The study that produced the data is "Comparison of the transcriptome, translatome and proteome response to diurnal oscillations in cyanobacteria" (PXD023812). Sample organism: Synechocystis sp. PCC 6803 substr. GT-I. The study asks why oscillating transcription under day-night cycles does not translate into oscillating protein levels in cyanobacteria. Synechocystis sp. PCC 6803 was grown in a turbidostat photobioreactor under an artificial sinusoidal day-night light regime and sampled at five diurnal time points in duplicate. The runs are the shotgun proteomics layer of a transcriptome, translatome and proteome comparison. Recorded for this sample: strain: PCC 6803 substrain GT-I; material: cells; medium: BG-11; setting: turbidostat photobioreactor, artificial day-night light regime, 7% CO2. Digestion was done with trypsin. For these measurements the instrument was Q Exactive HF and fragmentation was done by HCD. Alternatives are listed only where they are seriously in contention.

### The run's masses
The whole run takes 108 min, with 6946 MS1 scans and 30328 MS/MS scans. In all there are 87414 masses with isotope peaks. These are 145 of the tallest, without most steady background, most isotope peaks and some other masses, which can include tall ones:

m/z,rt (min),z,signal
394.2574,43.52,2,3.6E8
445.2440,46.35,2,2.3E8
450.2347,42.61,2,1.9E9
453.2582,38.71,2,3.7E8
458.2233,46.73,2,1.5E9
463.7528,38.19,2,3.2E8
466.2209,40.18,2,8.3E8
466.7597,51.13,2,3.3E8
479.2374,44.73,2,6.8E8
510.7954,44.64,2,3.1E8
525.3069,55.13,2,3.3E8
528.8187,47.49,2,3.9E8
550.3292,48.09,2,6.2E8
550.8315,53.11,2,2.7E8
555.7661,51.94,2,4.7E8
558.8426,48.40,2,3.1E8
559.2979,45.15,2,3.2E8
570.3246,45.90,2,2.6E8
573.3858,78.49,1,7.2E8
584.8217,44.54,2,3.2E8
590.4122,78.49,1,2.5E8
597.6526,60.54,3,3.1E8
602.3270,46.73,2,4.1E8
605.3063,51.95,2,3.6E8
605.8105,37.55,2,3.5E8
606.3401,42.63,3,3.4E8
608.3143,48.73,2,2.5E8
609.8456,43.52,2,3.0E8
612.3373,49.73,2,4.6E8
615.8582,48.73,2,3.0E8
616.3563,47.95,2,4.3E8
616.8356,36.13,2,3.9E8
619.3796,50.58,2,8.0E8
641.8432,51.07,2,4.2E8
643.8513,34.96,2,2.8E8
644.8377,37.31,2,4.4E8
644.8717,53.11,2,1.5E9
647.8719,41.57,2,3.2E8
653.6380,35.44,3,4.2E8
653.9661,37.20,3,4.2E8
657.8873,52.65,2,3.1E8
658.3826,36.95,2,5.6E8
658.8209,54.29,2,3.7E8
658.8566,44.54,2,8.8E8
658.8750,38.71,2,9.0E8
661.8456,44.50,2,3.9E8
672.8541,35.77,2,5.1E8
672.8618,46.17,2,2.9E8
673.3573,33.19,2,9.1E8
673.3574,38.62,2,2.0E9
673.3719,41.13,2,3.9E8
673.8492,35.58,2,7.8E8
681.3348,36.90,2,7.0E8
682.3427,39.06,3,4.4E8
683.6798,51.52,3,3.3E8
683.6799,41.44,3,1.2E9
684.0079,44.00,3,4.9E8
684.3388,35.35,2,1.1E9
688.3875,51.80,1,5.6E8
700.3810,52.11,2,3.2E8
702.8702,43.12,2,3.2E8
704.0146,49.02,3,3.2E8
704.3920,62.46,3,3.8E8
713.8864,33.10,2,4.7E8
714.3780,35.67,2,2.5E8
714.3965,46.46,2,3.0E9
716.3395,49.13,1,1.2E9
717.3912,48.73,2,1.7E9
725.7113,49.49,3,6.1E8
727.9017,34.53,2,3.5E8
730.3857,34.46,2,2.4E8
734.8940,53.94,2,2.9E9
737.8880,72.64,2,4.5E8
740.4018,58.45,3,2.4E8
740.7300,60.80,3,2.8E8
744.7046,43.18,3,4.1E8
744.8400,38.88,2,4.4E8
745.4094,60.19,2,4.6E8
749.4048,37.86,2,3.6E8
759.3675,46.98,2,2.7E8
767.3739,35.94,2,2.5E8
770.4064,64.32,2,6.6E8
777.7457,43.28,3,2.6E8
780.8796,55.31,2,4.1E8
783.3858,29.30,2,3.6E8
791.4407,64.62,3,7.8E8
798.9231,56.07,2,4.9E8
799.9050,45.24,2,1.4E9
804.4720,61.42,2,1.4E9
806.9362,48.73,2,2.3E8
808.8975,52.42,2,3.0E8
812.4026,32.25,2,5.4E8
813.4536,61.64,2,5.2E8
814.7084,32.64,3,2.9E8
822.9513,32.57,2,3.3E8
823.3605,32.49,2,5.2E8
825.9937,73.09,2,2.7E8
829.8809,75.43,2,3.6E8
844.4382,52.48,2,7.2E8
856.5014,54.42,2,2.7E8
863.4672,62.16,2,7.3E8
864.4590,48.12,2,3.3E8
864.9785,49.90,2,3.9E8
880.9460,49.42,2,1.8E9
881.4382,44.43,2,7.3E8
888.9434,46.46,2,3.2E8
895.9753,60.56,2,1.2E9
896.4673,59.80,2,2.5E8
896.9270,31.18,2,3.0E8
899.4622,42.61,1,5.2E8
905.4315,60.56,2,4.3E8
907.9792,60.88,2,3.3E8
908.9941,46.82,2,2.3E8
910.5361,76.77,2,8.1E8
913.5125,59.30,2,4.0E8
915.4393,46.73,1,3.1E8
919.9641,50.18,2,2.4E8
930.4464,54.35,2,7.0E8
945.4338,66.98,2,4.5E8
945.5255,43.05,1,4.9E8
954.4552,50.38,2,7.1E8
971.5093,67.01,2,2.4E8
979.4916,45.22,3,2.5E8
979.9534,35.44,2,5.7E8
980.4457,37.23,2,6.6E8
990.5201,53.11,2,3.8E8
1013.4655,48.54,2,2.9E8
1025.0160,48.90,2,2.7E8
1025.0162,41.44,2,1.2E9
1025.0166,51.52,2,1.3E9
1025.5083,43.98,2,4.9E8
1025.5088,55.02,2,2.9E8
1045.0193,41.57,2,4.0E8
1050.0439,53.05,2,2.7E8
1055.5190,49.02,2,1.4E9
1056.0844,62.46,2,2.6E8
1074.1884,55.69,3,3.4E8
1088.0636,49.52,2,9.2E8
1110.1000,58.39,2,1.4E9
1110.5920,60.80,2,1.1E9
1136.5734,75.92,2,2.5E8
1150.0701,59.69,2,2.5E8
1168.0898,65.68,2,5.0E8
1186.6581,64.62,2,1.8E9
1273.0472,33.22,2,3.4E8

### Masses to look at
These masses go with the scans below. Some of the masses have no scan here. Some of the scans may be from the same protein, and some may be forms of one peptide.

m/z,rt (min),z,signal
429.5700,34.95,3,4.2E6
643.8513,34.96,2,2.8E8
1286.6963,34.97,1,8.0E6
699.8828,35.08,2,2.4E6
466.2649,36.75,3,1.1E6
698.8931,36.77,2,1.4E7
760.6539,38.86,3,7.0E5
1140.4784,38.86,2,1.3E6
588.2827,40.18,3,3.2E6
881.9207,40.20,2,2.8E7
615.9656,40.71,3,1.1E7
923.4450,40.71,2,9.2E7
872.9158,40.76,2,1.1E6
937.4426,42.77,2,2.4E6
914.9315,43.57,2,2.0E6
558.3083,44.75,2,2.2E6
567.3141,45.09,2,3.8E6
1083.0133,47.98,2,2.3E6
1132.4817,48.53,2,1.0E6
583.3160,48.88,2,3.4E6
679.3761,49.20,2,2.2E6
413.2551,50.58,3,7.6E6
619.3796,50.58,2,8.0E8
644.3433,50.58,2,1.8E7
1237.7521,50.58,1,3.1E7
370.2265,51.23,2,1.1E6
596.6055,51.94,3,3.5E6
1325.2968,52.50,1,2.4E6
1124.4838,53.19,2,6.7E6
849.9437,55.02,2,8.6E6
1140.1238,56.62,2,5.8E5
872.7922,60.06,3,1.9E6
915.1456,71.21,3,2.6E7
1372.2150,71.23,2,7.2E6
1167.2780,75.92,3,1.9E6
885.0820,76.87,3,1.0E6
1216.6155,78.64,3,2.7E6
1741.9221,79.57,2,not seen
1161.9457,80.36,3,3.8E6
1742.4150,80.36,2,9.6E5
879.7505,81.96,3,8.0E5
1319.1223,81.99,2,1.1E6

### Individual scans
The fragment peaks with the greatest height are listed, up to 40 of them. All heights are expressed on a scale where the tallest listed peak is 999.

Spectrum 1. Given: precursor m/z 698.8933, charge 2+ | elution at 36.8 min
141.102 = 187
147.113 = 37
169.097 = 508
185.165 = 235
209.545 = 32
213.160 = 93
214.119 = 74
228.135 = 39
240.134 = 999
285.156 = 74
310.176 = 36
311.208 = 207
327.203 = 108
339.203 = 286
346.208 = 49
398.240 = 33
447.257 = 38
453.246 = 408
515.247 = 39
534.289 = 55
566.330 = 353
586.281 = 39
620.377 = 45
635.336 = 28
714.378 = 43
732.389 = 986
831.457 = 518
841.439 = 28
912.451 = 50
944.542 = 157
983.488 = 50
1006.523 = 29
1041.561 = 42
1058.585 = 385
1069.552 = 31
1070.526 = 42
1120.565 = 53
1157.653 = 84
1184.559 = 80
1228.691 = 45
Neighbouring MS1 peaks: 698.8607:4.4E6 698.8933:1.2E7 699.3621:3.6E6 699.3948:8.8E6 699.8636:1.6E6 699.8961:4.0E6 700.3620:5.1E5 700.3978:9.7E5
Fragment matches: 141.102 a2, 147.113 y1, 169.097 b2, 185.165 internal IV-28, 213.160 internal IV, 214.119 internal VN, 228.135 internal NI, 240.134 b3, 285.156 internal AVN, 311.208 a4, 327.203 internal VNI, 339.203 b4, 346.208 y4, 398.240 internal AVNI, 447.257 y5, 453.246 b5, 515.247 internal PTSTGA, 534.289 y6, 566.330 b6, 635.336 y7, 714.378 y8-18, 732.389 y8, 831.457 y9, 944.542 y10, 1041.561 y11-17, 1058.585 y11, 1157.653 y12, 1228.691 y13
Best match: (+26)-AAAVNIVPTSTGAAK
Estimated probability: 90%

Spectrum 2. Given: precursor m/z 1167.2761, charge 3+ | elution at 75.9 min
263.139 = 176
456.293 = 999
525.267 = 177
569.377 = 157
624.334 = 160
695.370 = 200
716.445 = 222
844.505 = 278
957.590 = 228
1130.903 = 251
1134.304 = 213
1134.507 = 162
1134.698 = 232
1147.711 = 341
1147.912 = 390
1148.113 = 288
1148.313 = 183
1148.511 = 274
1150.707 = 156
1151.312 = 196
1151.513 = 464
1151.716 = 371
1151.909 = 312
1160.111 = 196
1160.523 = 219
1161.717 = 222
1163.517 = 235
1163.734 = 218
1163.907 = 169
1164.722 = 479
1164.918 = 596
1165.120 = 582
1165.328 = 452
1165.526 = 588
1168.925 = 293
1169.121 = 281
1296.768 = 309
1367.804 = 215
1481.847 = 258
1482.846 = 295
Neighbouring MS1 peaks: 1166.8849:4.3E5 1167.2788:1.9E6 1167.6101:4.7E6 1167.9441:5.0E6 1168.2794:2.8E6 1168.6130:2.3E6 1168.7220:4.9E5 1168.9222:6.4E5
Fragment matches: 456.293 y4, 525.267 b6-18, 569.377 y5, 624.334 b7-18, 695.370 b8-18, 716.445 y6, 844.505 y7, 957.590 y8, 1150.707 y10-17, 1296.768 y11, 1367.804 y12, 1481.847 y13, 1482.846 y13+i
Best match: GVTVN(deam)AVAPGFIATDM(ox)TENLNAEPILQFIPLAR
Estimated probability: 60%
Close rivals: GVTVNAVAPGFIATDM(ox)TEN(deam)LNAEPILQFIPLAR (15%)
These differ only in where the modification sits.

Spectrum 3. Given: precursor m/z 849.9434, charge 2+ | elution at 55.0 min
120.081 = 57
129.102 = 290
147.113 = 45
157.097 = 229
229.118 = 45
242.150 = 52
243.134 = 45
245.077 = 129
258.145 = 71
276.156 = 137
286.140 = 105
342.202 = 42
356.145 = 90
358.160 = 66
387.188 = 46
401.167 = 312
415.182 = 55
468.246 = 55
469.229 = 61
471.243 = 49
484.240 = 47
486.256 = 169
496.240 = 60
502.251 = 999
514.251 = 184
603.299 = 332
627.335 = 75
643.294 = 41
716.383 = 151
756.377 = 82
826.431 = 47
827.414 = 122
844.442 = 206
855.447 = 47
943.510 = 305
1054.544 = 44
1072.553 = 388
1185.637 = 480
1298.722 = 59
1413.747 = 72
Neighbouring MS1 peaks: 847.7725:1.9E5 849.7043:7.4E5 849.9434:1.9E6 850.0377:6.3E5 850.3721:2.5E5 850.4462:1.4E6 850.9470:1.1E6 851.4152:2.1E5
Fragment matches: 129.102 a2, 147.113 y1, 157.097 b2, 229.118 internal VE, 242.150 internal QL, 243.134 internal LE, 245.077 internal ED, 258.145 a3, 276.156 y2, 286.140 b3, 342.202 internal DIL, 356.145 internal PEE, 358.160 internal EDI, 387.188 y3-18, 401.167 b4, 471.243 internal EDIL, 484.240 y4-18, 486.256 a5, 496.240 b5-18, 502.251 y4, 514.251 b5, 603.299 y5, 627.335 b6, 716.383 y6, 756.377 b7, 826.431 y7-18, 827.414 y7-17, 844.442 y7, 855.447 b8, 943.510 y8, 1054.544 y9-18, 1072.553 y9, 1185.637 y10, 1298.722 y11, 1413.747 y12
Best match: GVEDILEVQLTPEEK
Estimated probability: 99%

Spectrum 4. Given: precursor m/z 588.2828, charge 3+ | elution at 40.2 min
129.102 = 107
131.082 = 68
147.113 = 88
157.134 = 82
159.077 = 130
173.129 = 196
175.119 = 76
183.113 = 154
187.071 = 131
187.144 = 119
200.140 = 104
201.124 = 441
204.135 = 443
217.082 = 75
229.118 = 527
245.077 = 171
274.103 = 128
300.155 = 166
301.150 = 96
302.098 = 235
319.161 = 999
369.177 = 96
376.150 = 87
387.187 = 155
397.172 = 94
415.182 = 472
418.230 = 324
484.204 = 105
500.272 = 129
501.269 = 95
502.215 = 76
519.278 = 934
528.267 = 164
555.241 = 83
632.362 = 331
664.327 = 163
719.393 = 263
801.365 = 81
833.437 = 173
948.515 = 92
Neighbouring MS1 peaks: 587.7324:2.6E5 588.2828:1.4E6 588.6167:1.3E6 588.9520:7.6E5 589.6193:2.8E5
Fragment matches: 129.102 y1-18, 131.082 internal SA-28, 147.113 y1, 159.077 internal SA, 187.071 internal DA, 201.124 a2, 204.135 y2, 217.082 internal DE-28, 229.118 b2, 245.077 internal DE, 274.103 internal SAD, 300.155 b3, 301.150 y3-18, 302.098 internal DAD, 319.161 y3, 387.187 a4, 397.172 b4-18, 415.182 b4, 418.230 y4, 500.272 a5, 501.269 y5-18, 519.278 y5, 528.267 b5, 632.362 y6, 719.393 y7, 801.365 b8, 833.437 y8
Best match: LDADISADENSITVN(deam)GK
Estimated probability: 99%

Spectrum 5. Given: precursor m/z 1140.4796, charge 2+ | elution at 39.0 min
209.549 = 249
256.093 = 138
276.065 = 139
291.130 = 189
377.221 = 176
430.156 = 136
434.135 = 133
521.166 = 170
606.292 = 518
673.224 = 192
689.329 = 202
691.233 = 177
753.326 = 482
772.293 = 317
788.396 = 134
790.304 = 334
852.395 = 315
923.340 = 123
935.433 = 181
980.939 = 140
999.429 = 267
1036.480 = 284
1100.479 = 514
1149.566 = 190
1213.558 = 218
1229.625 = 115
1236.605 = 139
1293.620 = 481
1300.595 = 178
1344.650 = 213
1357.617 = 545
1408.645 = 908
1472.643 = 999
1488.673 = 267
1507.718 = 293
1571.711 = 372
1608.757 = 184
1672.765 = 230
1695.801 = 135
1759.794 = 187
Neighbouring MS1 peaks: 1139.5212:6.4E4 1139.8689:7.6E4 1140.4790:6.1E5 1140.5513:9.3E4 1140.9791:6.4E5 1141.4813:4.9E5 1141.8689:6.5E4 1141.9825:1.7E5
Fragment matches: 256.093 b3-18, 276.065 internal DC(cam), 377.221 y3, 434.135 b4, 521.166 b5, 606.292 y6, 689.329 y7-64, 691.233 b7-18, 753.326 y7, 788.396 y8-64, 790.304 b8-18, 852.395 y8, 923.340 b9, 935.433 y9-64, 999.429 y9, 1036.480 y10-64, 1100.479 y10, 1149.566 y11-64, 1213.558 y11, 1293.620 y13-64, 1300.595 y12, 1357.617 y13, 1408.645 y14-64, 1472.643 y14, 1507.718 y15-64, 1571.711 y15, 1608.757 y16-64, 1672.765 y16, 1695.801 y17-64, 1759.794 y17
Best match: GTDC(cam)SSTVDGSLTM(ox)VM(ox)GGDMVK
Estimated probability: 99%

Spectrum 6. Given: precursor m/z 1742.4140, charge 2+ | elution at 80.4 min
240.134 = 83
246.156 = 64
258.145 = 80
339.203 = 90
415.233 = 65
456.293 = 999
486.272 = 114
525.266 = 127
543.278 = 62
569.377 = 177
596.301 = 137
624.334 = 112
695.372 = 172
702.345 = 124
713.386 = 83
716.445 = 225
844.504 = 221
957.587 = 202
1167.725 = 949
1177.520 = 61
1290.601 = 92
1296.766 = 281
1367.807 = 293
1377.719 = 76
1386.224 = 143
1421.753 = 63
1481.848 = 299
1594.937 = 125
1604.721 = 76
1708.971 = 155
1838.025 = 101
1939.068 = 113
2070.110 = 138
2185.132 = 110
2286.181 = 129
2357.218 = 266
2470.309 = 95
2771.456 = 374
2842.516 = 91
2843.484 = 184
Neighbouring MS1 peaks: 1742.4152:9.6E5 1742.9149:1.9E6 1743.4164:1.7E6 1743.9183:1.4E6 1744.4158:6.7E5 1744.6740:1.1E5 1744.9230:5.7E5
Fragment matches: 240.134 b3-18, 246.156 y2, 258.145 b3, 339.203 b4-18, 415.233 internal PGFI, 456.293 y4, 486.272 internal QFIP, 525.266 b6-18, 543.278 b6, 569.377 y5, 624.334 b7-18, 695.372 b8-18, 713.386 b8, 716.445 y6, 844.504 y7, 957.587 y8, 1167.725 y10, 1296.766 y11, 1367.807 y12, 1377.719 y25-17(2+), 1386.224 y25(2+), 1421.753 y26(2+), 1481.848 y13, 1594.937 y14, 1708.971 y15, 1838.025 y16, 1939.068 y17, 2070.110 y18, 2185.132 y19, 2286.181 y20, 2357.218 y21, 2470.309 y22, 2771.456 y25
Best match: GVTVN(deam)AVAPGFIATDMTENLNAEPILQFIPLAR
Estimated probability: 98%

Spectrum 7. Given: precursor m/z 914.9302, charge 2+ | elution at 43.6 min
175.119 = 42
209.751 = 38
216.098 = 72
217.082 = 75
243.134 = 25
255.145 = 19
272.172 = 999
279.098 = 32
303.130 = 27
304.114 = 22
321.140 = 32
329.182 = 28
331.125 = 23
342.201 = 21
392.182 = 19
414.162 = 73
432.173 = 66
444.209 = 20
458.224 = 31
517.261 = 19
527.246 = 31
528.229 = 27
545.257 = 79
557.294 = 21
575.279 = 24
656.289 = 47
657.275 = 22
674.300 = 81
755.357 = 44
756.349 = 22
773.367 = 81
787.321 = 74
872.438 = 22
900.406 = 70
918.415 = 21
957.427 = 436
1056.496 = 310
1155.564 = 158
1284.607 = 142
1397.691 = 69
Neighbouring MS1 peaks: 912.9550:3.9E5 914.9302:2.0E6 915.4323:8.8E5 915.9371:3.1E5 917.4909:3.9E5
Fragment matches: 175.119 y1, 216.098 internal SQ, 217.082 b2, 243.134 internal LE, 255.145 y2-17, 272.172 y2, 304.114 b3, 329.182 internal SQL, 331.125 internal DSQ, 342.201 internal LEV, 414.162 b4-18, 432.173 b4, 444.209 internal DSQL, 458.224 internal SQLE, 517.261 a5, 527.246 b5-18, 528.229 b5-17, 545.257 b5, 575.279 y5, 656.289 b6-18, 657.275 b6-17, 674.300 b6, 755.357 b7-18, 773.367 b7, 787.321 y7, 872.438 b8, 900.406 y8, 957.427 y9, 1056.496 y10, 1155.564 y11, 1284.607 y12, 1397.691 y13
Best match: TDSQLEVVGIN(-nh3)DTSDPR
Estimated probability: 75%

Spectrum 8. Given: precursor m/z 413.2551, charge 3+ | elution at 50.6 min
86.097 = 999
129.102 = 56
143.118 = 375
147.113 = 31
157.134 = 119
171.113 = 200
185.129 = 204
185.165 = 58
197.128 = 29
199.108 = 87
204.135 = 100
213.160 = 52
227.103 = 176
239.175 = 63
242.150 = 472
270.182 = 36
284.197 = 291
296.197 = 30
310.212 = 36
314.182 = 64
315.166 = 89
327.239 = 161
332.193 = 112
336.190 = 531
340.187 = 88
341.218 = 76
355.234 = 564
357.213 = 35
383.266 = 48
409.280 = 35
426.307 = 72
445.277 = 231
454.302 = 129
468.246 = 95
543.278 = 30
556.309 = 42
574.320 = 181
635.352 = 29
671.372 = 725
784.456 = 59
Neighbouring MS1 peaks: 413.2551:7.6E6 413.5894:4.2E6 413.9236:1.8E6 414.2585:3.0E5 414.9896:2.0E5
Fragment matches: 86.097 immonium L/I, 129.102 y1-18, 143.118 a2, 147.113 y1, 157.134 internal AL-28, 171.113 b2, 185.129 internal AL, 185.165 internal LV-28, 199.108 internal PE-28, 204.135 y2, 213.160 internal LV, 227.103 internal PE, 242.150 b3, 284.197 internal VAL, 310.212 internal VIP, 314.182 y3-18, 315.166 y3-17, 327.239 a4, 332.193 y3, 336.190 y6(2+), 340.187 internal IPE, 355.234 b4, 383.266 internal VALV, 426.307 a5, 445.277 y4, 454.302 b5, 468.246 internal PELQ, 556.309 y5-18, 574.320 y5, 671.372 y6, 784.456 y7
Best match: AVALVIPELQGK
Estimated probability: 99%

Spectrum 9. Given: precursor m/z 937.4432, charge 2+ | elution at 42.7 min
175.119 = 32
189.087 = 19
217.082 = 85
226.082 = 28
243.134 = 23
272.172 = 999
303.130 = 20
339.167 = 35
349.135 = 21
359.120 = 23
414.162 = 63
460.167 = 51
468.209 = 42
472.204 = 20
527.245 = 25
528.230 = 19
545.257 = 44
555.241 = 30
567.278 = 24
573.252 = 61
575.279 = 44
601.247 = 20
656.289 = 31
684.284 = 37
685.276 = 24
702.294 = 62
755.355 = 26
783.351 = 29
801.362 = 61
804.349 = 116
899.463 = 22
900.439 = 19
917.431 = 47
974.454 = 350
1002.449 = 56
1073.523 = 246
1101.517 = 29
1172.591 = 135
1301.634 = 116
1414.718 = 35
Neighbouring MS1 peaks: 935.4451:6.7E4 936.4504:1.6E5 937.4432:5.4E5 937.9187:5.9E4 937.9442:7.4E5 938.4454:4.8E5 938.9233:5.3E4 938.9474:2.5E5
Fragment matches: 175.119 y1, 189.087 a2, 217.082 b2, 243.134 internal LE, 272.172 y2, 359.120 internal DS(fo)Q, 460.167 b4, 472.204 internal DS(fo)QL, 545.257 a5, 555.241 b5-18, 573.252 b5, 575.279 y5, 684.284 b6-18, 702.294 b6, 783.351 b7-18, 801.362 b7, 804.349 y7, 900.439 b8, 917.431 y8, 974.454 y9, 1073.523 y10, 1172.591 y11, 1301.634 y12, 1414.718 y13
Best match: TDS(fo)QLEVVGINDTSDPR
Estimated probability: 85%

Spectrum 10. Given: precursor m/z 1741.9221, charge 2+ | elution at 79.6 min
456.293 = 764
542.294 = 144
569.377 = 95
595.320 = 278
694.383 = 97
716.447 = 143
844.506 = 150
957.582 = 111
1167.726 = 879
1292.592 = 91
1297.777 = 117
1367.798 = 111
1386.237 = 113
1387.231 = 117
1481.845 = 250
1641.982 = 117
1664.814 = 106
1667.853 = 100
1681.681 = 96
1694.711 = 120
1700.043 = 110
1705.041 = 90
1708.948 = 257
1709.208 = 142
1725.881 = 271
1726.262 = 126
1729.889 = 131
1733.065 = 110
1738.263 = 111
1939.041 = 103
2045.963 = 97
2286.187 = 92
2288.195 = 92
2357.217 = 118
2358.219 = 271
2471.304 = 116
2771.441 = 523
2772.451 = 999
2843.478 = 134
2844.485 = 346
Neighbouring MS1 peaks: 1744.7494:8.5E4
Relative to scan 6, this peptide measures about 0.98 Da lighter. The peaks in common include scan 6's y10, y12, y13, y17, y20, y21, y25 and y25(2+). Shifted by that mass: scan 6's b6 to 542.294.
Fragment matches: 456.293 y4, 542.294 b6, 569.377 y5, 694.383 b8-18, 716.447 y6, 844.506 y7, 957.582 y8, 1167.726 y10, 1367.798 y12, 1386.237 y25(2+), 1481.845 y13, 1939.041 y17, 2286.187 y20, 2357.217 y21, 2358.219 y21+i, 2771.441 y25, 2772.451 y25+i
Best match: GVTVNAVAPGFIATDMTENLNAEPILQFIPLAR
Estimated probability: 90%

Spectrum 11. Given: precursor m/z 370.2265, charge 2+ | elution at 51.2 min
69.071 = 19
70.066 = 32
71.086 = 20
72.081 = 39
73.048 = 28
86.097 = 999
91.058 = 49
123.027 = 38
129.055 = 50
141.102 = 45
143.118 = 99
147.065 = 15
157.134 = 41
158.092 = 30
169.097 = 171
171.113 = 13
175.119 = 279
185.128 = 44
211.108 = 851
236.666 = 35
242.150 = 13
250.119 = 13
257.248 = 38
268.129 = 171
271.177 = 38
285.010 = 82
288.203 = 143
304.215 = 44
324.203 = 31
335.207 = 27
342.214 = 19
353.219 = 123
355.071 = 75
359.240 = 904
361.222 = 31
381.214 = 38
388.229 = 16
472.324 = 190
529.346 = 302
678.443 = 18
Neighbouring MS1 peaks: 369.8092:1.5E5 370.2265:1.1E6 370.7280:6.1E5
Fragment matches: 86.097 immonium L/I, 143.118 internal GI-28, 157.134 internal IA-28, 158.092 y1-17, 171.113 internal GI, 175.119 y1, 185.128 internal IA, 211.108 b2, 236.666 y4(2+), 242.150 internal GIA, 250.119 b3-18, 268.129 b3, 271.177 y2-17, 288.203 y2, 342.214 y3-17, 353.219 a4, 359.240 y3, 361.222 p-18(2+), 381.214 b4, 472.324 y4, 529.346 y5
Best match: LN(-nh3)GIALR
Estimated probability: 75%

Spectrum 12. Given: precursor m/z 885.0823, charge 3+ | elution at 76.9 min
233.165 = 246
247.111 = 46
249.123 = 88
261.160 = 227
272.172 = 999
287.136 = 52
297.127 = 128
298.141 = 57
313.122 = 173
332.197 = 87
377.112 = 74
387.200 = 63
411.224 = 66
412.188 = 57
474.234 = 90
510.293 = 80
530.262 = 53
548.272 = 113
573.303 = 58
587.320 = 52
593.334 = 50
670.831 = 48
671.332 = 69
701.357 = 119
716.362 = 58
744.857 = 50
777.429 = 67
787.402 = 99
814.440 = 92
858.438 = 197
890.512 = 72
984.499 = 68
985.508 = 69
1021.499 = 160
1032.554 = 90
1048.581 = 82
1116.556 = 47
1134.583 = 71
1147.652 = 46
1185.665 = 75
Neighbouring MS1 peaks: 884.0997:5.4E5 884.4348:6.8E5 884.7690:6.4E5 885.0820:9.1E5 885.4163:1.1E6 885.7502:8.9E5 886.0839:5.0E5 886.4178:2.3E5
Fragment matches: 233.165 a2, 249.123 y2-64, 261.160 b2, 287.136 internal TGQ, 313.122 y2, 332.197 b3, 412.188 y3, 474.234 internal PAAAY, 530.262 b5-18, 548.272 b5, 587.320 internal PAAAYI, 716.362 b7, 787.402 b8, 858.438 b9, 1021.499 b10, 1134.583 b11
Best match: FLATDPAAAYITGQTFNVDGGMVM(ox)F
Estimated probability: 75%
Close rivals: FLATDPAAAYITGQTFNVDGGM(ox)VMF (15%)
These differ only in where the modification sits.

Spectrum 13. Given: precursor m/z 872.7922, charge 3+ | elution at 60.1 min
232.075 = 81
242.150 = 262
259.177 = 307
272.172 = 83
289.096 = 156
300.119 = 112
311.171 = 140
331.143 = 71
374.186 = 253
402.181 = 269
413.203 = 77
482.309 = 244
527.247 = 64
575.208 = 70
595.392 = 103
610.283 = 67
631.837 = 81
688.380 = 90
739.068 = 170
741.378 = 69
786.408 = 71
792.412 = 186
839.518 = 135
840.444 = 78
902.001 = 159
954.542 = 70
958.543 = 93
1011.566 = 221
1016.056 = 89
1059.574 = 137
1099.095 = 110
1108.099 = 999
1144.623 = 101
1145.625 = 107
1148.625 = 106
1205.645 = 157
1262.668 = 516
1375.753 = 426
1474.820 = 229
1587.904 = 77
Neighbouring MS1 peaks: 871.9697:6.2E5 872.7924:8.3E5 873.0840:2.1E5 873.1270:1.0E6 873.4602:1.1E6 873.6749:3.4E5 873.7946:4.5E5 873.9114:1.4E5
Fragment matches: 232.075 internal AC(cam), 242.150 b3, 272.172 y2, 289.096 internal GAC(cam), 300.119 internal PSD, 374.186 a4, 402.181 b4, 413.203 internal PSDI, 482.309 y4, 527.247 internal PSDIN, 595.392 y5, 631.837 y12(2+), 688.380 y13(2+), 792.412 y22(3+), 839.518 y7, 902.001 y17(2+), 954.542 y8, 958.543 y18(2+), 1011.566 y9, 1016.056 y19(2+), 1059.574 y20(2+), 1099.095 y21-18(2+), 1108.099 y21(2+), 1148.625 y10, 1205.645 y11, 1262.668 y12, 1375.753 y13, 1474.820 y14, 1587.904 y15
Best match: LGAC(cam)PSDINTLVLGGHGDLMLPLPR
Estimated probability: 99%

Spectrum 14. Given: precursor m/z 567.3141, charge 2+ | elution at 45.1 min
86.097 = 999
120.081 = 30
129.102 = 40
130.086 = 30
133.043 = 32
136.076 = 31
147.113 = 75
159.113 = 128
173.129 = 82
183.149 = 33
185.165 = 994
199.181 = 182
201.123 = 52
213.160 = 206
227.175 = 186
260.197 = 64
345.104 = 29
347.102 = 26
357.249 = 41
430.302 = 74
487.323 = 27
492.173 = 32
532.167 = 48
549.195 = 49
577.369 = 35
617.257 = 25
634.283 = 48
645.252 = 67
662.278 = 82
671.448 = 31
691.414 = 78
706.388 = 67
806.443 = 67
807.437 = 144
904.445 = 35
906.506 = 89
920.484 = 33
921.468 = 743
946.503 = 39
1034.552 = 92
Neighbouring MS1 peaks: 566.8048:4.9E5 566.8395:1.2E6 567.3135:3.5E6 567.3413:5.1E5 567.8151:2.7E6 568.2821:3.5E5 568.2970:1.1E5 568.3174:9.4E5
Fragment matches: 86.097 immonium L/I, 120.081 immonium F, 129.102 y1-18, 130.086 y1-17, 147.113 y1, 185.165 a2, 199.181 internal II-28, 213.160 b2, 227.175 internal II, 260.197 y2, 345.104 internal N(deam)DN, 430.302 y4, 492.173 internal N(deam)DNF, 577.369 y5, 691.414 y6, 806.443 y7, 904.445 y8-17, 921.468 y8, 1034.552 y9
Best match: VIN(deam)DNFGIIK
Estimated probability: 95%

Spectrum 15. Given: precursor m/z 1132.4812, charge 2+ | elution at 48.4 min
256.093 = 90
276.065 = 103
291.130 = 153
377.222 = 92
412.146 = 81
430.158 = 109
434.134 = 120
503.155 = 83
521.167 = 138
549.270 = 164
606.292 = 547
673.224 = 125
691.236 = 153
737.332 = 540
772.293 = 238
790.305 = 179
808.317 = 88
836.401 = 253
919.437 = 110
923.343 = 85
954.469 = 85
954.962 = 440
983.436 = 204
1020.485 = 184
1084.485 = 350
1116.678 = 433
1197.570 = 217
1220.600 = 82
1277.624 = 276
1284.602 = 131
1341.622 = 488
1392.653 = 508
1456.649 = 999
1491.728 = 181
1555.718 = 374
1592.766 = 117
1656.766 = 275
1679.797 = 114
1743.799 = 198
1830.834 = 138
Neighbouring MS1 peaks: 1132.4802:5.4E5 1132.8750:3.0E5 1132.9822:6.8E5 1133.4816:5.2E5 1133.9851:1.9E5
Relative to scan 5, this peptide measures about 16.00 Da lighter. Recurring here: scan 5's b4, b5, b9, y3 and y6. Shifted by that mass: that scan's y7 to 737.332, y8 to 836.401, y9 to 983.436, y10 to 1084.485, y11 to 1197.570.
Fragment matches: 256.093 b3-18, 276.065 internal DC(cam), 377.222 y3, 434.134 b4, 503.155 b5-18, 521.167 b5, 549.270 y5, 606.292 y6, 691.236 b7-18, 737.332 y7, 790.305 b8-18, 808.317 b8, 836.401 y8, 919.437 y9-64, 923.343 b9, 983.436 y9, 1020.485 y10-64, 1084.485 y10, 1197.570 y11, 1220.600 y12-64, 1277.624 y13-64, 1284.602 y12, 1341.622 y13, 1392.653 y14-64, 1456.649 y14, 1491.728 y15-64, 1555.718 y15, 1592.766 y16-64, 1656.766 y16, 1679.797 y17-64, 1743.799 y17, 1830.834 y18
Best match: GTDC(cam)SSTVDGSLTM(ox)VMGGDMVK
Estimated probability: 99%

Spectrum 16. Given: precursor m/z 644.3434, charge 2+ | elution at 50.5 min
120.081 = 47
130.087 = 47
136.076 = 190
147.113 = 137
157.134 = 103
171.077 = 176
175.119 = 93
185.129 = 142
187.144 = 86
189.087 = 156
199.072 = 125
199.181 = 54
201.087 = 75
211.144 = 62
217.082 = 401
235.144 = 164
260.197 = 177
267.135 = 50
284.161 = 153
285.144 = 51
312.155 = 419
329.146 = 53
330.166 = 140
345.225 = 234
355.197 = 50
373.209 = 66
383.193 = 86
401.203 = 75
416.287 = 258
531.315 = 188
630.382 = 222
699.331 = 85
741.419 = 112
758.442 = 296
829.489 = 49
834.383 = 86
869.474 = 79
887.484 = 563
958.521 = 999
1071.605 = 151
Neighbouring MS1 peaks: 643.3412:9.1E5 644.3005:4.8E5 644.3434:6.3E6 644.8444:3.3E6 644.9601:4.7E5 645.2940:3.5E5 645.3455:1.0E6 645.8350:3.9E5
Fragment matches: 130.087 y1-17, 147.113 y1, 157.134 internal IA-28, 185.129 internal IA, 189.087 a2, 199.072 b2-18, 201.087 internal AE, 217.082 b2, 260.197 y2, 312.155 b3-18, 329.146 internal AEQ, 330.166 b3, 373.209 a4, 383.193 b4-18, 401.203 b4, 416.287 y4, 531.315 y5, 630.382 y6, 741.419 y7-17, 758.442 y7, 869.474 y8-18, 887.484 y8, 958.521 y9, 1071.605 y10
Best match: N(deam)TIAEQVN(deam)GVLK
Estimated probability: 98%

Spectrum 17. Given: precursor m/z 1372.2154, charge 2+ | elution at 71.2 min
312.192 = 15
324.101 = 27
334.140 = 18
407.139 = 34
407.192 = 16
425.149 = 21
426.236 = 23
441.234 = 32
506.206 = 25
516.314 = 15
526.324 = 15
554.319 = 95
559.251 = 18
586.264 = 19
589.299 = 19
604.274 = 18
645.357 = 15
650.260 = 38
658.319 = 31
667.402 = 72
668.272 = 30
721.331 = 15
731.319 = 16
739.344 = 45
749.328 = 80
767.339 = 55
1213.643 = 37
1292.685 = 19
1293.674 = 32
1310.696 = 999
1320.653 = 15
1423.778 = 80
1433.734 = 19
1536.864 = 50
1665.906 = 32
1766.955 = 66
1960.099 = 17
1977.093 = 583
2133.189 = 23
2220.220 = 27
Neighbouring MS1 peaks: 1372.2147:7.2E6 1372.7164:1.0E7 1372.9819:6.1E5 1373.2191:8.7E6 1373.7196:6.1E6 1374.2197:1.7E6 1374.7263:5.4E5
Fragment matches: 312.192 internal PIT, 324.101 b2, 407.139 b3-18, 425.149 b3, 441.234 internal PITE, 506.206 b4-18, 516.314 y4, 554.319 internal PITEL, 645.357 y5, 650.260 b6-18, 667.402 internal PITELI, 668.272 b6, 739.344 a7, 749.328 b7-18, 767.339 b7, 1213.643 y10, 1292.685 y11-18, 1293.674 y11-17, 1310.696 y11, 1320.653 b12, 1423.778 y12, 1433.734 b13, 1536.864 y13, 1665.906 y14, 1766.955 y15, 1977.093 y17, 2133.189 y19, 2220.220 y20
Best match: YC(cam)TVSGVPITELIPPQTIEELVER
Estimated probability: 99%

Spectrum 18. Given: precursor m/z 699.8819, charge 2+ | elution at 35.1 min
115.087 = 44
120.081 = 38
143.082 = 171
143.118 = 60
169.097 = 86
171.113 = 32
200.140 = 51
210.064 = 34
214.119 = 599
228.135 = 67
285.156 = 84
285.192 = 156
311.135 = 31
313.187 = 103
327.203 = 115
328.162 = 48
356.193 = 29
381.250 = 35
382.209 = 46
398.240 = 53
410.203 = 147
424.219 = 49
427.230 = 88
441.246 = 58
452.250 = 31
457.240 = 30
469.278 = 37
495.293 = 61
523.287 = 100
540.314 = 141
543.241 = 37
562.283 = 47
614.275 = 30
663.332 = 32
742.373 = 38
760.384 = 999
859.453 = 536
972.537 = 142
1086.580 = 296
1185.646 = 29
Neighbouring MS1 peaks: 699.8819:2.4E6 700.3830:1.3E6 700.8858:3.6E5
Fragment matches: 115.087 a2, 143.082 b2, 143.118 internal AV-28, 171.113 internal AV, 200.140 y2-18, 214.119 b3, 228.135 internal NI, 285.156 internal AVN, 285.192 a4, 313.187 b4, 327.203 internal VNI, 356.193 internal AAVN, 398.240 internal AVNI, 410.203 b5-17, 427.230 b5, 457.240 y5-18, 523.287 b6-17, 540.314 b6, 543.241 internal PTST(fo)GA, 562.283 y6, 663.332 y7, 742.373 y8-18, 760.384 y8, 859.453 y9, 972.537 y10, 1086.580 y11, 1185.646 y12
Best match: AAAVNIVPTST(fo)GAAK
Estimated probability: 55%
Close rivals: AAAVNIVPTS(fo)TGAAK (25%)
These differ only in where the modification sits.

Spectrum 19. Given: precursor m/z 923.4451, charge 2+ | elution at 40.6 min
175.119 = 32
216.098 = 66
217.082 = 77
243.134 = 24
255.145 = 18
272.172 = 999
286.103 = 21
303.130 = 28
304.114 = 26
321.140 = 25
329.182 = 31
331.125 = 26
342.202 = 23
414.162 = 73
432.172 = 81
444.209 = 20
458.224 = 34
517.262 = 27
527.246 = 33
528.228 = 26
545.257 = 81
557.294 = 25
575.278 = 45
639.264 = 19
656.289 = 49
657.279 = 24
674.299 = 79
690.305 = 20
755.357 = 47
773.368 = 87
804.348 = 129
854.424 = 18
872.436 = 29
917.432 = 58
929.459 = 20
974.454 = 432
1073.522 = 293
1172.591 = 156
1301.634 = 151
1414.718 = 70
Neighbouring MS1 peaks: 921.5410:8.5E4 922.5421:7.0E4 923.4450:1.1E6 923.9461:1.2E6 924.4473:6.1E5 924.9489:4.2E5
Relative to scan 9, this peptide measures about 28.00 Da lighter. Shared peaks include scan 9's y5, y7, y8, y9, y10, y11, y12 and y13. Moved by the same mass: scan 9's b4 to 432.172, b5 to 545.257, b6 to 674.299, b7 to 773.368, b8 to 872.436.
Fragment matches: 175.119 y1, 216.098 internal SQ, 217.082 b2, 243.134 internal LE, 255.145 y2-17, 272.172 y2, 286.103 b3-18, 304.114 b3, 329.182 internal SQL, 331.125 internal DSQ, 342.202 internal LEV, 414.162 b4-18, 432.172 b4, 444.209 internal DSQL, 458.224 internal SQLE, 517.262 a5, 527.246 b5-18, 528.228 b5-17, 545.257 b5, 575.278 y5, 656.289 b6-18, 657.279 b6-17, 674.299 b6, 690.305 y6, 755.357 b7-18, 773.368 b7, 804.348 y7, 854.424 b8-18, 872.436 b8, 917.432 y8, 929.459 b9, 974.454 y9, 1073.522 y10, 1172.591 y11, 1301.634 y12, 1414.718 y13
Best match: TDSQLEVVGINDTSDPR
Estimated probability: 99%

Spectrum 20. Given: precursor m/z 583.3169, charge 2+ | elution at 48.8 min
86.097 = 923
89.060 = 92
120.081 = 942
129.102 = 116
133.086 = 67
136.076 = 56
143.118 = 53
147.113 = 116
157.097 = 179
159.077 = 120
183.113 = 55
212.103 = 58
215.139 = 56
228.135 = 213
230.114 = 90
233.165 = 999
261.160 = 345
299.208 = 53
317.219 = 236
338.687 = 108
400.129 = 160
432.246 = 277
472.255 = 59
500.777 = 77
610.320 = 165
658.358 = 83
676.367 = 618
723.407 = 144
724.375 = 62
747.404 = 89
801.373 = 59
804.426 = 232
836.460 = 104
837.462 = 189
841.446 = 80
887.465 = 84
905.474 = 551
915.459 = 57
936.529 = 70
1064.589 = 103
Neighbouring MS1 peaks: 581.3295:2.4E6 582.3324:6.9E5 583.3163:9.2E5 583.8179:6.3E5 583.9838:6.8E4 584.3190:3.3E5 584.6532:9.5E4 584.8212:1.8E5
Fragment matches: 86.097 immonium L/I, 120.081 immonium F, 129.102 y1-18, 136.076 immonium Y, 147.113 y1, 212.103 b2, 841.446 y7, 936.529 y8-18
Best match: NPLSFIYSPK
Estimated probability: 90%

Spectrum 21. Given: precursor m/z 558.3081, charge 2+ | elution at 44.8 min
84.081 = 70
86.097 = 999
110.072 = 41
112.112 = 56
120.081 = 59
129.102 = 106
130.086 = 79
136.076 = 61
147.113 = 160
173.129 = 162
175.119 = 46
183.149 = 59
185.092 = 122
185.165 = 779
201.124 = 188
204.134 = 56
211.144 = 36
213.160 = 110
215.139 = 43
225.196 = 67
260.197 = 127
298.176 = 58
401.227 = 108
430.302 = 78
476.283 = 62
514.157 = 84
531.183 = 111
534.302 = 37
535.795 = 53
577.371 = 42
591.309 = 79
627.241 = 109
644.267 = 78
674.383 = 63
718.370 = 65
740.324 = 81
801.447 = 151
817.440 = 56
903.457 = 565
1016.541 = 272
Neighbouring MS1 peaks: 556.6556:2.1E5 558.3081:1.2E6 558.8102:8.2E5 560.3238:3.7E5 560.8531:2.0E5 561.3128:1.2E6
Against scan 14, this peptide measures about 18.01 Da lighter. The peaks in common include that scan's b2, y1, y2, y4 and y5. Shifted by that mass: that scan's y8 to 903.457, y9 to 1016.541.
Fragment matches: 84.081 immonium K-17, 86.097 immonium L/I, 120.081 immonium F, 129.102 y1-18, 130.086 y1-17, 147.113 y1, 185.165 a2, 213.160 b2, 260.197 y2, 430.302 y4, 577.371 y5, 674.383 y6, 903.457 y8, 1016.541 y9
Best match: VINDN(-nh3)FGIIK
Estimated probability: 60%
Close rivals: VIN(-nh3)DNFGIIK (10%)
These differ only in where the modification sits.

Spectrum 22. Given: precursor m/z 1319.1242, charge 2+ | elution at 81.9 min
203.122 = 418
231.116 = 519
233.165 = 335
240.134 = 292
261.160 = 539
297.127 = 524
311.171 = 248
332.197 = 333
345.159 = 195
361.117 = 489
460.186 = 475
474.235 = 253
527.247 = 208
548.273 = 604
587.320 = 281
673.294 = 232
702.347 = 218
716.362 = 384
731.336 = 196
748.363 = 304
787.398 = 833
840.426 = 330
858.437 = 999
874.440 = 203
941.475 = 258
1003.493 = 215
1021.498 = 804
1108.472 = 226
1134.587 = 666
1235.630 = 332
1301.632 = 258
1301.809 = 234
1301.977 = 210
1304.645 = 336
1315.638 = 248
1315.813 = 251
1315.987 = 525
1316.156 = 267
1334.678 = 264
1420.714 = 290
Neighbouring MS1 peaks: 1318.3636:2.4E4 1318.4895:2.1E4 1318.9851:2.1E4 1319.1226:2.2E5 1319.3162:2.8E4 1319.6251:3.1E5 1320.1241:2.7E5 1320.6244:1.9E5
Fragment matches: 203.122 internal MV-28, 231.116 internal MV, 233.165 a2, 240.134 internal PAA, 261.160 b2, 297.127 y2, 311.171 internal PAAA, 332.197 b3, 345.159 internal GGMV, 361.117 internal DGGM, 474.235 internal PAAAY, 548.273 b5, 587.320 internal PAAAYI, 716.362 b7, 787.398 b8, 840.426 b9-18, 858.437 b9, 1003.493 b10-18, 1021.498 b10, 1134.587 b11, 1235.630 b12, 1420.714 b14
Best match: FLATDPAAAYITGQTFNVDGGMVMF
Estimated probability: 90%

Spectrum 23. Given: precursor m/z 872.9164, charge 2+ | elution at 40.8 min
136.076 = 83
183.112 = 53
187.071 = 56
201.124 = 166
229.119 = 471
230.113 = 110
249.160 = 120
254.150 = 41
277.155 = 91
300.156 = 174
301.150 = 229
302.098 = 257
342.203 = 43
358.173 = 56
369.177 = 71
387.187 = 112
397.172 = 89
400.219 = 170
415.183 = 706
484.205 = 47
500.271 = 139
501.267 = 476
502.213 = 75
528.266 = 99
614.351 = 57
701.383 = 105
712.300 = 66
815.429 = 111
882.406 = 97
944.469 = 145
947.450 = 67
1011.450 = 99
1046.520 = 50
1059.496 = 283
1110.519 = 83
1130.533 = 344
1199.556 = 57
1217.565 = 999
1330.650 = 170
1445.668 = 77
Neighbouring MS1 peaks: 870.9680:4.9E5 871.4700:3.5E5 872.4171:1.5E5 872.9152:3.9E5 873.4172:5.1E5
Against scan 4, the neutral mass is about 18.01 Da lighter. The peaks in common include that scan's b2, b3, b4 and b5. Moved by the same mass: scan 4's y3 to 301.150, y4 to 400.219, y5 to 501.267, y6 to 614.351, y7 to 701.383.
Fragment matches: 187.071 internal DA, 201.124 a2, 229.119 b2, 300.156 b3, 301.150 y3, 302.098 internal DAD, 387.187 a4, 397.172 b4-18, 400.219 y4, 415.183 b4, 500.271 a5, 501.267 y5, 528.266 b5, 614.351 y6, 701.383 y7, 815.429 y8, 944.469 y9, 1059.496 y10, 1130.533 y11, 1199.556 y12-18, 1217.565 y12, 1330.650 y13, 1445.668 y14
Best match: LDADISADENSITVN(-nh3)GK
Estimated probability: 75%

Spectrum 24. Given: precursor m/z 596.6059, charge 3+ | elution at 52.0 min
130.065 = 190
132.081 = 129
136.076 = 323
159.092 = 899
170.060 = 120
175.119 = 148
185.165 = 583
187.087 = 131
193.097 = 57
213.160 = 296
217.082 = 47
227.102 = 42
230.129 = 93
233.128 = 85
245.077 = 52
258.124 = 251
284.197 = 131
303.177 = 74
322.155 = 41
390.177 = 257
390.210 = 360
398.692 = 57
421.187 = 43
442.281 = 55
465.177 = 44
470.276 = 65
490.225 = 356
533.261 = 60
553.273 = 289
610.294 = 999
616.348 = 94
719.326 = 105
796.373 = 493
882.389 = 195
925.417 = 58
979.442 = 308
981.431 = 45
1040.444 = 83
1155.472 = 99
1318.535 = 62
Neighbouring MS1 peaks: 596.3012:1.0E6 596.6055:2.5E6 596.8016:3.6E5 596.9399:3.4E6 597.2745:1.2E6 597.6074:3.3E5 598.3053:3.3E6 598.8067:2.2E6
Fragment matches: 136.076 immonium Y, 159.092 immonium W, 175.119 y1, 185.165 a2, 213.160 b2, 217.082 internal N(deam)E-28, 230.129 internal AW-28, 245.077 internal N(deam)E, 258.124 internal AW, 284.197 b3, 303.177 y2, 390.177 y6-17(2+), 390.210 y3, 398.692 y6(2+), 421.187 internal AWY, 442.281 a4, 465.177 internal WYD, 470.276 b4, 553.273 y4, 610.294 y5, 796.373 y6, 925.417 y7, 1040.444 y8, 1155.472 y9, 1318.535 y10
Best match: VIAWYDN(deam)EWGYSQR
Estimated probability: 99%

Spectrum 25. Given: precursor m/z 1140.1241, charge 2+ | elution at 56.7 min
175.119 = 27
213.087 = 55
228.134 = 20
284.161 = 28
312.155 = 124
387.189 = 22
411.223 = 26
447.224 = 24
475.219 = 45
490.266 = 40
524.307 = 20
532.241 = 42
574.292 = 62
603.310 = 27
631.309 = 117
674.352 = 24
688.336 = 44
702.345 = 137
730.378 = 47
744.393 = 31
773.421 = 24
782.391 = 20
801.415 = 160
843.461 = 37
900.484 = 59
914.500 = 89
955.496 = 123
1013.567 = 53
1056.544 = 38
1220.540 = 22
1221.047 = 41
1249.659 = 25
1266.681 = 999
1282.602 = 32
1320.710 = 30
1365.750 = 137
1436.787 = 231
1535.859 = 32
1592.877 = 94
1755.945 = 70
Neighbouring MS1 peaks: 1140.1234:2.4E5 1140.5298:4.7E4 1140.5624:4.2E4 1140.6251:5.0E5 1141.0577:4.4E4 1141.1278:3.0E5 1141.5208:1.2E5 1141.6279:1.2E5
Fragment matches: 175.119 y1, 213.087 internal PD, 228.134 internal GVA, 312.155 internal PDV, 475.219 internal PDVY, 524.307 b5, 532.241 internal PDVYG, 574.292 y5, 631.309 internal PDVYGV, 688.336 y6, 744.393 b7, 843.461 b8, 914.500 b9, 955.496 y9, 1013.567 b10, 1056.544 y10, 1249.659 y12-17, 1266.681 y12, 1365.750 y13, 1436.787 y14, 1535.859 y15, 1592.877 y16, 1755.945 y17
Best match: VIPDVYGVAVPLTPAVNPSTNR
Estimated probability: 99%

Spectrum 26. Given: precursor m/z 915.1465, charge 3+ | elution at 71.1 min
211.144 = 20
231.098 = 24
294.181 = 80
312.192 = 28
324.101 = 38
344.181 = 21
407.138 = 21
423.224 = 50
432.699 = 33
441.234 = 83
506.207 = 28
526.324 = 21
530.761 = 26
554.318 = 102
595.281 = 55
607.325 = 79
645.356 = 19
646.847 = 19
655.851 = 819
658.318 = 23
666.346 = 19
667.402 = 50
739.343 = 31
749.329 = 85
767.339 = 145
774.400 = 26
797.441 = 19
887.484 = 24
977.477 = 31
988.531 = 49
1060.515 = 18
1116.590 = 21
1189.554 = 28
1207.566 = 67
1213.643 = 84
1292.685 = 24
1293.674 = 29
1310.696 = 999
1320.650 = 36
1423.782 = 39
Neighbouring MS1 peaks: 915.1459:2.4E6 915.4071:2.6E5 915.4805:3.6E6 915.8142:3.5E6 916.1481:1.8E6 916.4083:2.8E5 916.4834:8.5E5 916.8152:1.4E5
The same neutral mass as scan 17, in a different charge state and at about the same time. The peaks in common include that scan's b2, b7, b12, y5, y10, y11 and y12.
Fragment matches: 211.144 internal PI, 231.098 internal TE, 294.181 internal PIT-18, 312.192 internal PIT, 324.101 b2, 344.181 internal ITE, 407.138 b3-18, 441.234 internal PITE, 506.207 b4-18, 554.318 internal PITEL, 607.325 y10(2+), 645.356 y5, 646.847 y11-18(2+), 655.851 y11(2+), 666.346 internal PPQTIE, 667.402 internal PITELI, 739.343 a7, 749.329 b7-18, 767.339 b7, 774.400 y6, 887.484 y7, 977.477 b9, 988.531 y8, 1060.515 b10-18, 1116.590 y9, 1189.554 b11-18, 1207.566 b11, 1213.643 y10, 1292.685 y11-18, 1293.674 y11-17, 1310.696 y11, 1320.650 b12, 1423.782 y12
Best match: YC(cam)TVSGVPITELIPPQTIEELVER
Estimated probability: 99%

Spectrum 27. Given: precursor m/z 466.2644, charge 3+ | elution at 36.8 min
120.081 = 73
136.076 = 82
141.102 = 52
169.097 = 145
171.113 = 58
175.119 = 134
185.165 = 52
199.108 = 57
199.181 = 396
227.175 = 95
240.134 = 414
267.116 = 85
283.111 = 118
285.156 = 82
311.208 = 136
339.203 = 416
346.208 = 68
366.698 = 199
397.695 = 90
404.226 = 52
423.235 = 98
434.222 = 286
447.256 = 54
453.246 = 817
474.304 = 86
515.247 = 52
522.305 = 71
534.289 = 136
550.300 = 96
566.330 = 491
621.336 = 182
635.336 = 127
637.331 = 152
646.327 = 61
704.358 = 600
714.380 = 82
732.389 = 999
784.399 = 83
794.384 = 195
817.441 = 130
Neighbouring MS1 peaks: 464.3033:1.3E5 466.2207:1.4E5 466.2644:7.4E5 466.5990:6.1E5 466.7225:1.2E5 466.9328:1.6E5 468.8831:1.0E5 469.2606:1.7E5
Same neutral mass as scan 1, in a different charge state and at about the same time. Shared peaks include scan 1's b4, b5, b6, y4, y5, y6, y7 and y8.
Fragment matches: 141.102 a2, 169.097 b2, 171.113 internal AV, 199.108 internal PT, 240.134 b3, 285.156 internal AVN, 311.208 a4, 339.203 b4, 346.208 y4, 366.698 y8(2+), 447.256 y5, 453.246 b5, 515.247 internal PTSTGA, 534.289 y6, 566.330 b6, 635.336 y7, 714.380 y8-18, 732.389 y8
Best match: (+26)-AAAVNIVPTSTGAAK
Estimated probability: 90%

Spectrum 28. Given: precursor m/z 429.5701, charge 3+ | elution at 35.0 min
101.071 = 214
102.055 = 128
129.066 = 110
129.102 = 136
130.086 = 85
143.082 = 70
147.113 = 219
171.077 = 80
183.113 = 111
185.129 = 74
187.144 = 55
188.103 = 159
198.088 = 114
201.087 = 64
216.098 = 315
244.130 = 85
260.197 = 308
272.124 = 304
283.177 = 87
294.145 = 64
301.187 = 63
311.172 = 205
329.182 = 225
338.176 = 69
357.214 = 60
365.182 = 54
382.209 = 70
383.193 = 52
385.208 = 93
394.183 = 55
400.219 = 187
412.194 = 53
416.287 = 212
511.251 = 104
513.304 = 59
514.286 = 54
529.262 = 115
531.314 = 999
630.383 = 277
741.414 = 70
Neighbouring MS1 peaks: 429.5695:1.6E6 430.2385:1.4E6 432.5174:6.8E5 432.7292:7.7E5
Against scan 16, this peptide measures about 0.98 Da lighter. Shared peaks include that scan's y1, y2, y4, y5 and y6. Moved by the same mass: that scan's b2 to 216.098, b3 to 329.182, b4 to 400.219.
Fragment matches: 101.071 immonium Q, 102.055 immonium E, 129.102 y1-18, 130.086 y1-17, 147.113 y1, 185.129 internal IA, 188.103 a2, 198.088 b2-18, 201.087 internal AE, 216.098 b2, 260.197 y2, 272.124 internal VN(deam)G, 301.187 a3, 311.172 b3-18, 329.182 b3, 382.209 b4-18, 383.193 b4-17, 385.208 internal N(deam)GVL, 400.219 b4, 416.287 y4, 511.251 b5-18, 514.286 y5-17, 529.262 b5, 531.314 y5, 630.383 y6, 741.414 y7-17
Best match: NTIAEQVN(deam)GVLK
Estimated probability: 99%

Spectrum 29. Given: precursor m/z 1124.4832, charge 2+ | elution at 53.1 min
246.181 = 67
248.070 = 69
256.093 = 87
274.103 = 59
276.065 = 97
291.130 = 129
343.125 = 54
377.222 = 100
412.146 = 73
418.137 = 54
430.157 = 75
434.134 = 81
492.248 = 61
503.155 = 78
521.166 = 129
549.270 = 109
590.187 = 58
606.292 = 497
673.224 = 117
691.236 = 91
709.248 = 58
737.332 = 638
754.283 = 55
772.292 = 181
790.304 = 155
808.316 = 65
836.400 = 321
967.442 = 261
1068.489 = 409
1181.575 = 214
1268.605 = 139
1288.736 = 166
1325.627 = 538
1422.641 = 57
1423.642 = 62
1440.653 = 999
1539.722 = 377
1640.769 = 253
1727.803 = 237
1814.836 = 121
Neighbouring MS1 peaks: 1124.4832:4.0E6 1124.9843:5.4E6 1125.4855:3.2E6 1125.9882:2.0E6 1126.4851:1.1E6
Against scan 15, this peptide measures about 16.00 Da lighter. The peaks in common include that scan's b4, b5, b8, y3, y5, y6, y7 and y8. Shifted by that mass: that scan's y9 to 967.442, y10 to 1068.489, y11 to 1181.575, y12 to 1268.605, y13 to 1325.627.
Fragment matches: 246.181 y2, 248.070 internal C(cam)S, 256.093 b3-18, 274.103 b3, 276.065 internal DC(cam), 377.222 y3, 434.134 b4, 492.248 y4, 503.155 b5-18, 521.166 b5, 549.270 y5, 590.187 b6-18, 606.292 y6, 691.236 b7-18, 709.248 b7, 737.332 y7, 790.304 b8-18, 808.316 b8, 836.400 y8, 967.442 y9, 1068.489 y10, 1181.575 y11, 1268.605 y12, 1325.627 y13, 1422.641 y14-18, 1423.642 y14-18+i, 1440.653 y14, 1539.722 y15, 1640.769 y16, 1727.803 y17, 1814.836 y18
Best match: GTDC(cam)SSTVDGSLTMVMGGDMVK
Estimated probability: 99%

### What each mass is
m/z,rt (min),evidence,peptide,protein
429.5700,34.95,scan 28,NTIAEQVN(deam)GVLK,gap2
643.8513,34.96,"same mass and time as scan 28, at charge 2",NTIAEQVN(deam)GVLK,gap2
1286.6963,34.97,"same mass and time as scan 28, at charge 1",NTIAEQVN(deam)GVLK,gap2
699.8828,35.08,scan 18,AAAVNIVPTST(fo)GAAK (uncertain),"gap2, if the peptide is right"
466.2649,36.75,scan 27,(+26)-AAAVNIVPTSTGAAK,gap2
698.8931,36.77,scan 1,(+26)-AAAVNIVPTSTGAAK,gap2
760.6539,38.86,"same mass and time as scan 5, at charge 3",GTDC(cam)SSTVDGSLTM(ox)VM(ox)GGDMVK,gap2
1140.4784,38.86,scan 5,GTDC(cam)SSTVDGSLTM(ox)VM(ox)GGDMVK,gap2
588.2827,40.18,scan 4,LDADISADENSITVN(deam)GK,gap2
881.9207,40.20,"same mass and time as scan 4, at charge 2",LDADISADENSITVN(deam)GK,gap2
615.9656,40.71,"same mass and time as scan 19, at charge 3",TDSQLEVVGINDTSDPR,gap2
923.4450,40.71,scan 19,TDSQLEVVGINDTSDPR,gap2
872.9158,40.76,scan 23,LDADISADENSITVN(-nh3)GK (uncertain),"gap2, if the peptide is right"
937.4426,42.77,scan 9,TDS(fo)QLEVVGINDTSDPR,gap2
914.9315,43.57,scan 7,TDSQLEVVGIN(-nh3)DTSDPR (uncertain),"gap2, if the peptide is right"
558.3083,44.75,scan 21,VINDN(-nh3)FGIIK (uncertain),"gap2, if the peptide is right"
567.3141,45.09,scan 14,VIN(deam)DNFGIIK,gap2
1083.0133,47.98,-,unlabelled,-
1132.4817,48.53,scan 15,GTDC(cam)SSTVDGSLTM(ox)VMGGDMVK,gap2
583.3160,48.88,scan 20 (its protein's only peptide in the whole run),NPLSFIYSPK,nrtB (rests on one peptide)
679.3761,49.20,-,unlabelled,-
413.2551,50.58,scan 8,AVALVIPELQGK,gap2
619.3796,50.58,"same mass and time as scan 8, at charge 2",AVALVIPELQGK,gap2
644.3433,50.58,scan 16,N(deam)TIAEQVN(deam)GVLK,gap2
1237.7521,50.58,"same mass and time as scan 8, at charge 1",AVALVIPELQGK,gap2
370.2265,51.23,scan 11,LN(-nh3)GIALR (uncertain),"gap2, if the peptide is right"
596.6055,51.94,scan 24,VIAWYDN(deam)EWGYSQR,gap2
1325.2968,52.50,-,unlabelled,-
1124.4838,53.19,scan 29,GTDC(cam)SSTVDGSLTMVMGGDMVK,gap2
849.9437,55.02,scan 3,GVEDILEVQLTPEEK,mdh
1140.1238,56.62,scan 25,VIPDVYGVAVPLTPAVNPSTNR,cph1
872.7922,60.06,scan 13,LGAC(cam)PSDINTLVLGGHGDLMLPLPR,mdh
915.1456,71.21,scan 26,YC(cam)TVSGVPITELIPPQTIEELVER,mdh
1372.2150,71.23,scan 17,YC(cam)TVSGVPITELIPPQTIEELVER,mdh
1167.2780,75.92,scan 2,GVTVN(deam)AVAPGFIATDM(ox)TENLNAEPILQFIPLAR (uncertain),"fabG, if the peptide is right"
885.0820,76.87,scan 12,FLATDPAAAYITGQTFNVDGGMVM(ox)F (site uncertain),fabG
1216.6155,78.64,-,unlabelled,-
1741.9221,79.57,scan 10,GVTVNAVAPGFIATDMTENLNAEPILQFIPLAR,fabG
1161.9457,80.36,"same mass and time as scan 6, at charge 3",GVTVN(deam)AVAPGFIATDMTENLNAEPILQFIPLAR,fabG
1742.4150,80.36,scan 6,GVTVN(deam)AVAPGFIATDMTENLNAEPILQFIPLAR,fabG
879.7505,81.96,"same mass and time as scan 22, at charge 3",FLATDPAAAYITGQTFNVDGGMVMF,fabG
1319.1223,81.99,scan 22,FLATDPAAAYITGQTFNVDGGMVMF,fabG

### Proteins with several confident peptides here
- Scans 1, 4, 5, 8, 9, 14, 15, 16, 19, 24, 27, 28 and 29: 8 peptides of Glyceraldehyde-3-phosphate dehydrogenase 2 (gap2, P80505). These scans cover residues 24-40, 55-71, 165-174, 202-228, 253-264 and 289-324 of its 337 residues. Scans 7, 11, 18, 21 and 23 may belong here too.
- Scans 3, 13, 17 and 26: 3 peptides of Malate dehydrogenase (mdh, Q55383). These scans cover residues 171-219 and 286-300 of its 324 residues.
- Scans 6, 10, 12 and 22: 2 peptides of 3-oxoacyl-[acyl-carrier-protein] reductase (fabG, P73574). These scans cover residues 178-210 and 223-247 of its 247 residues. Scan 2 may belong here too.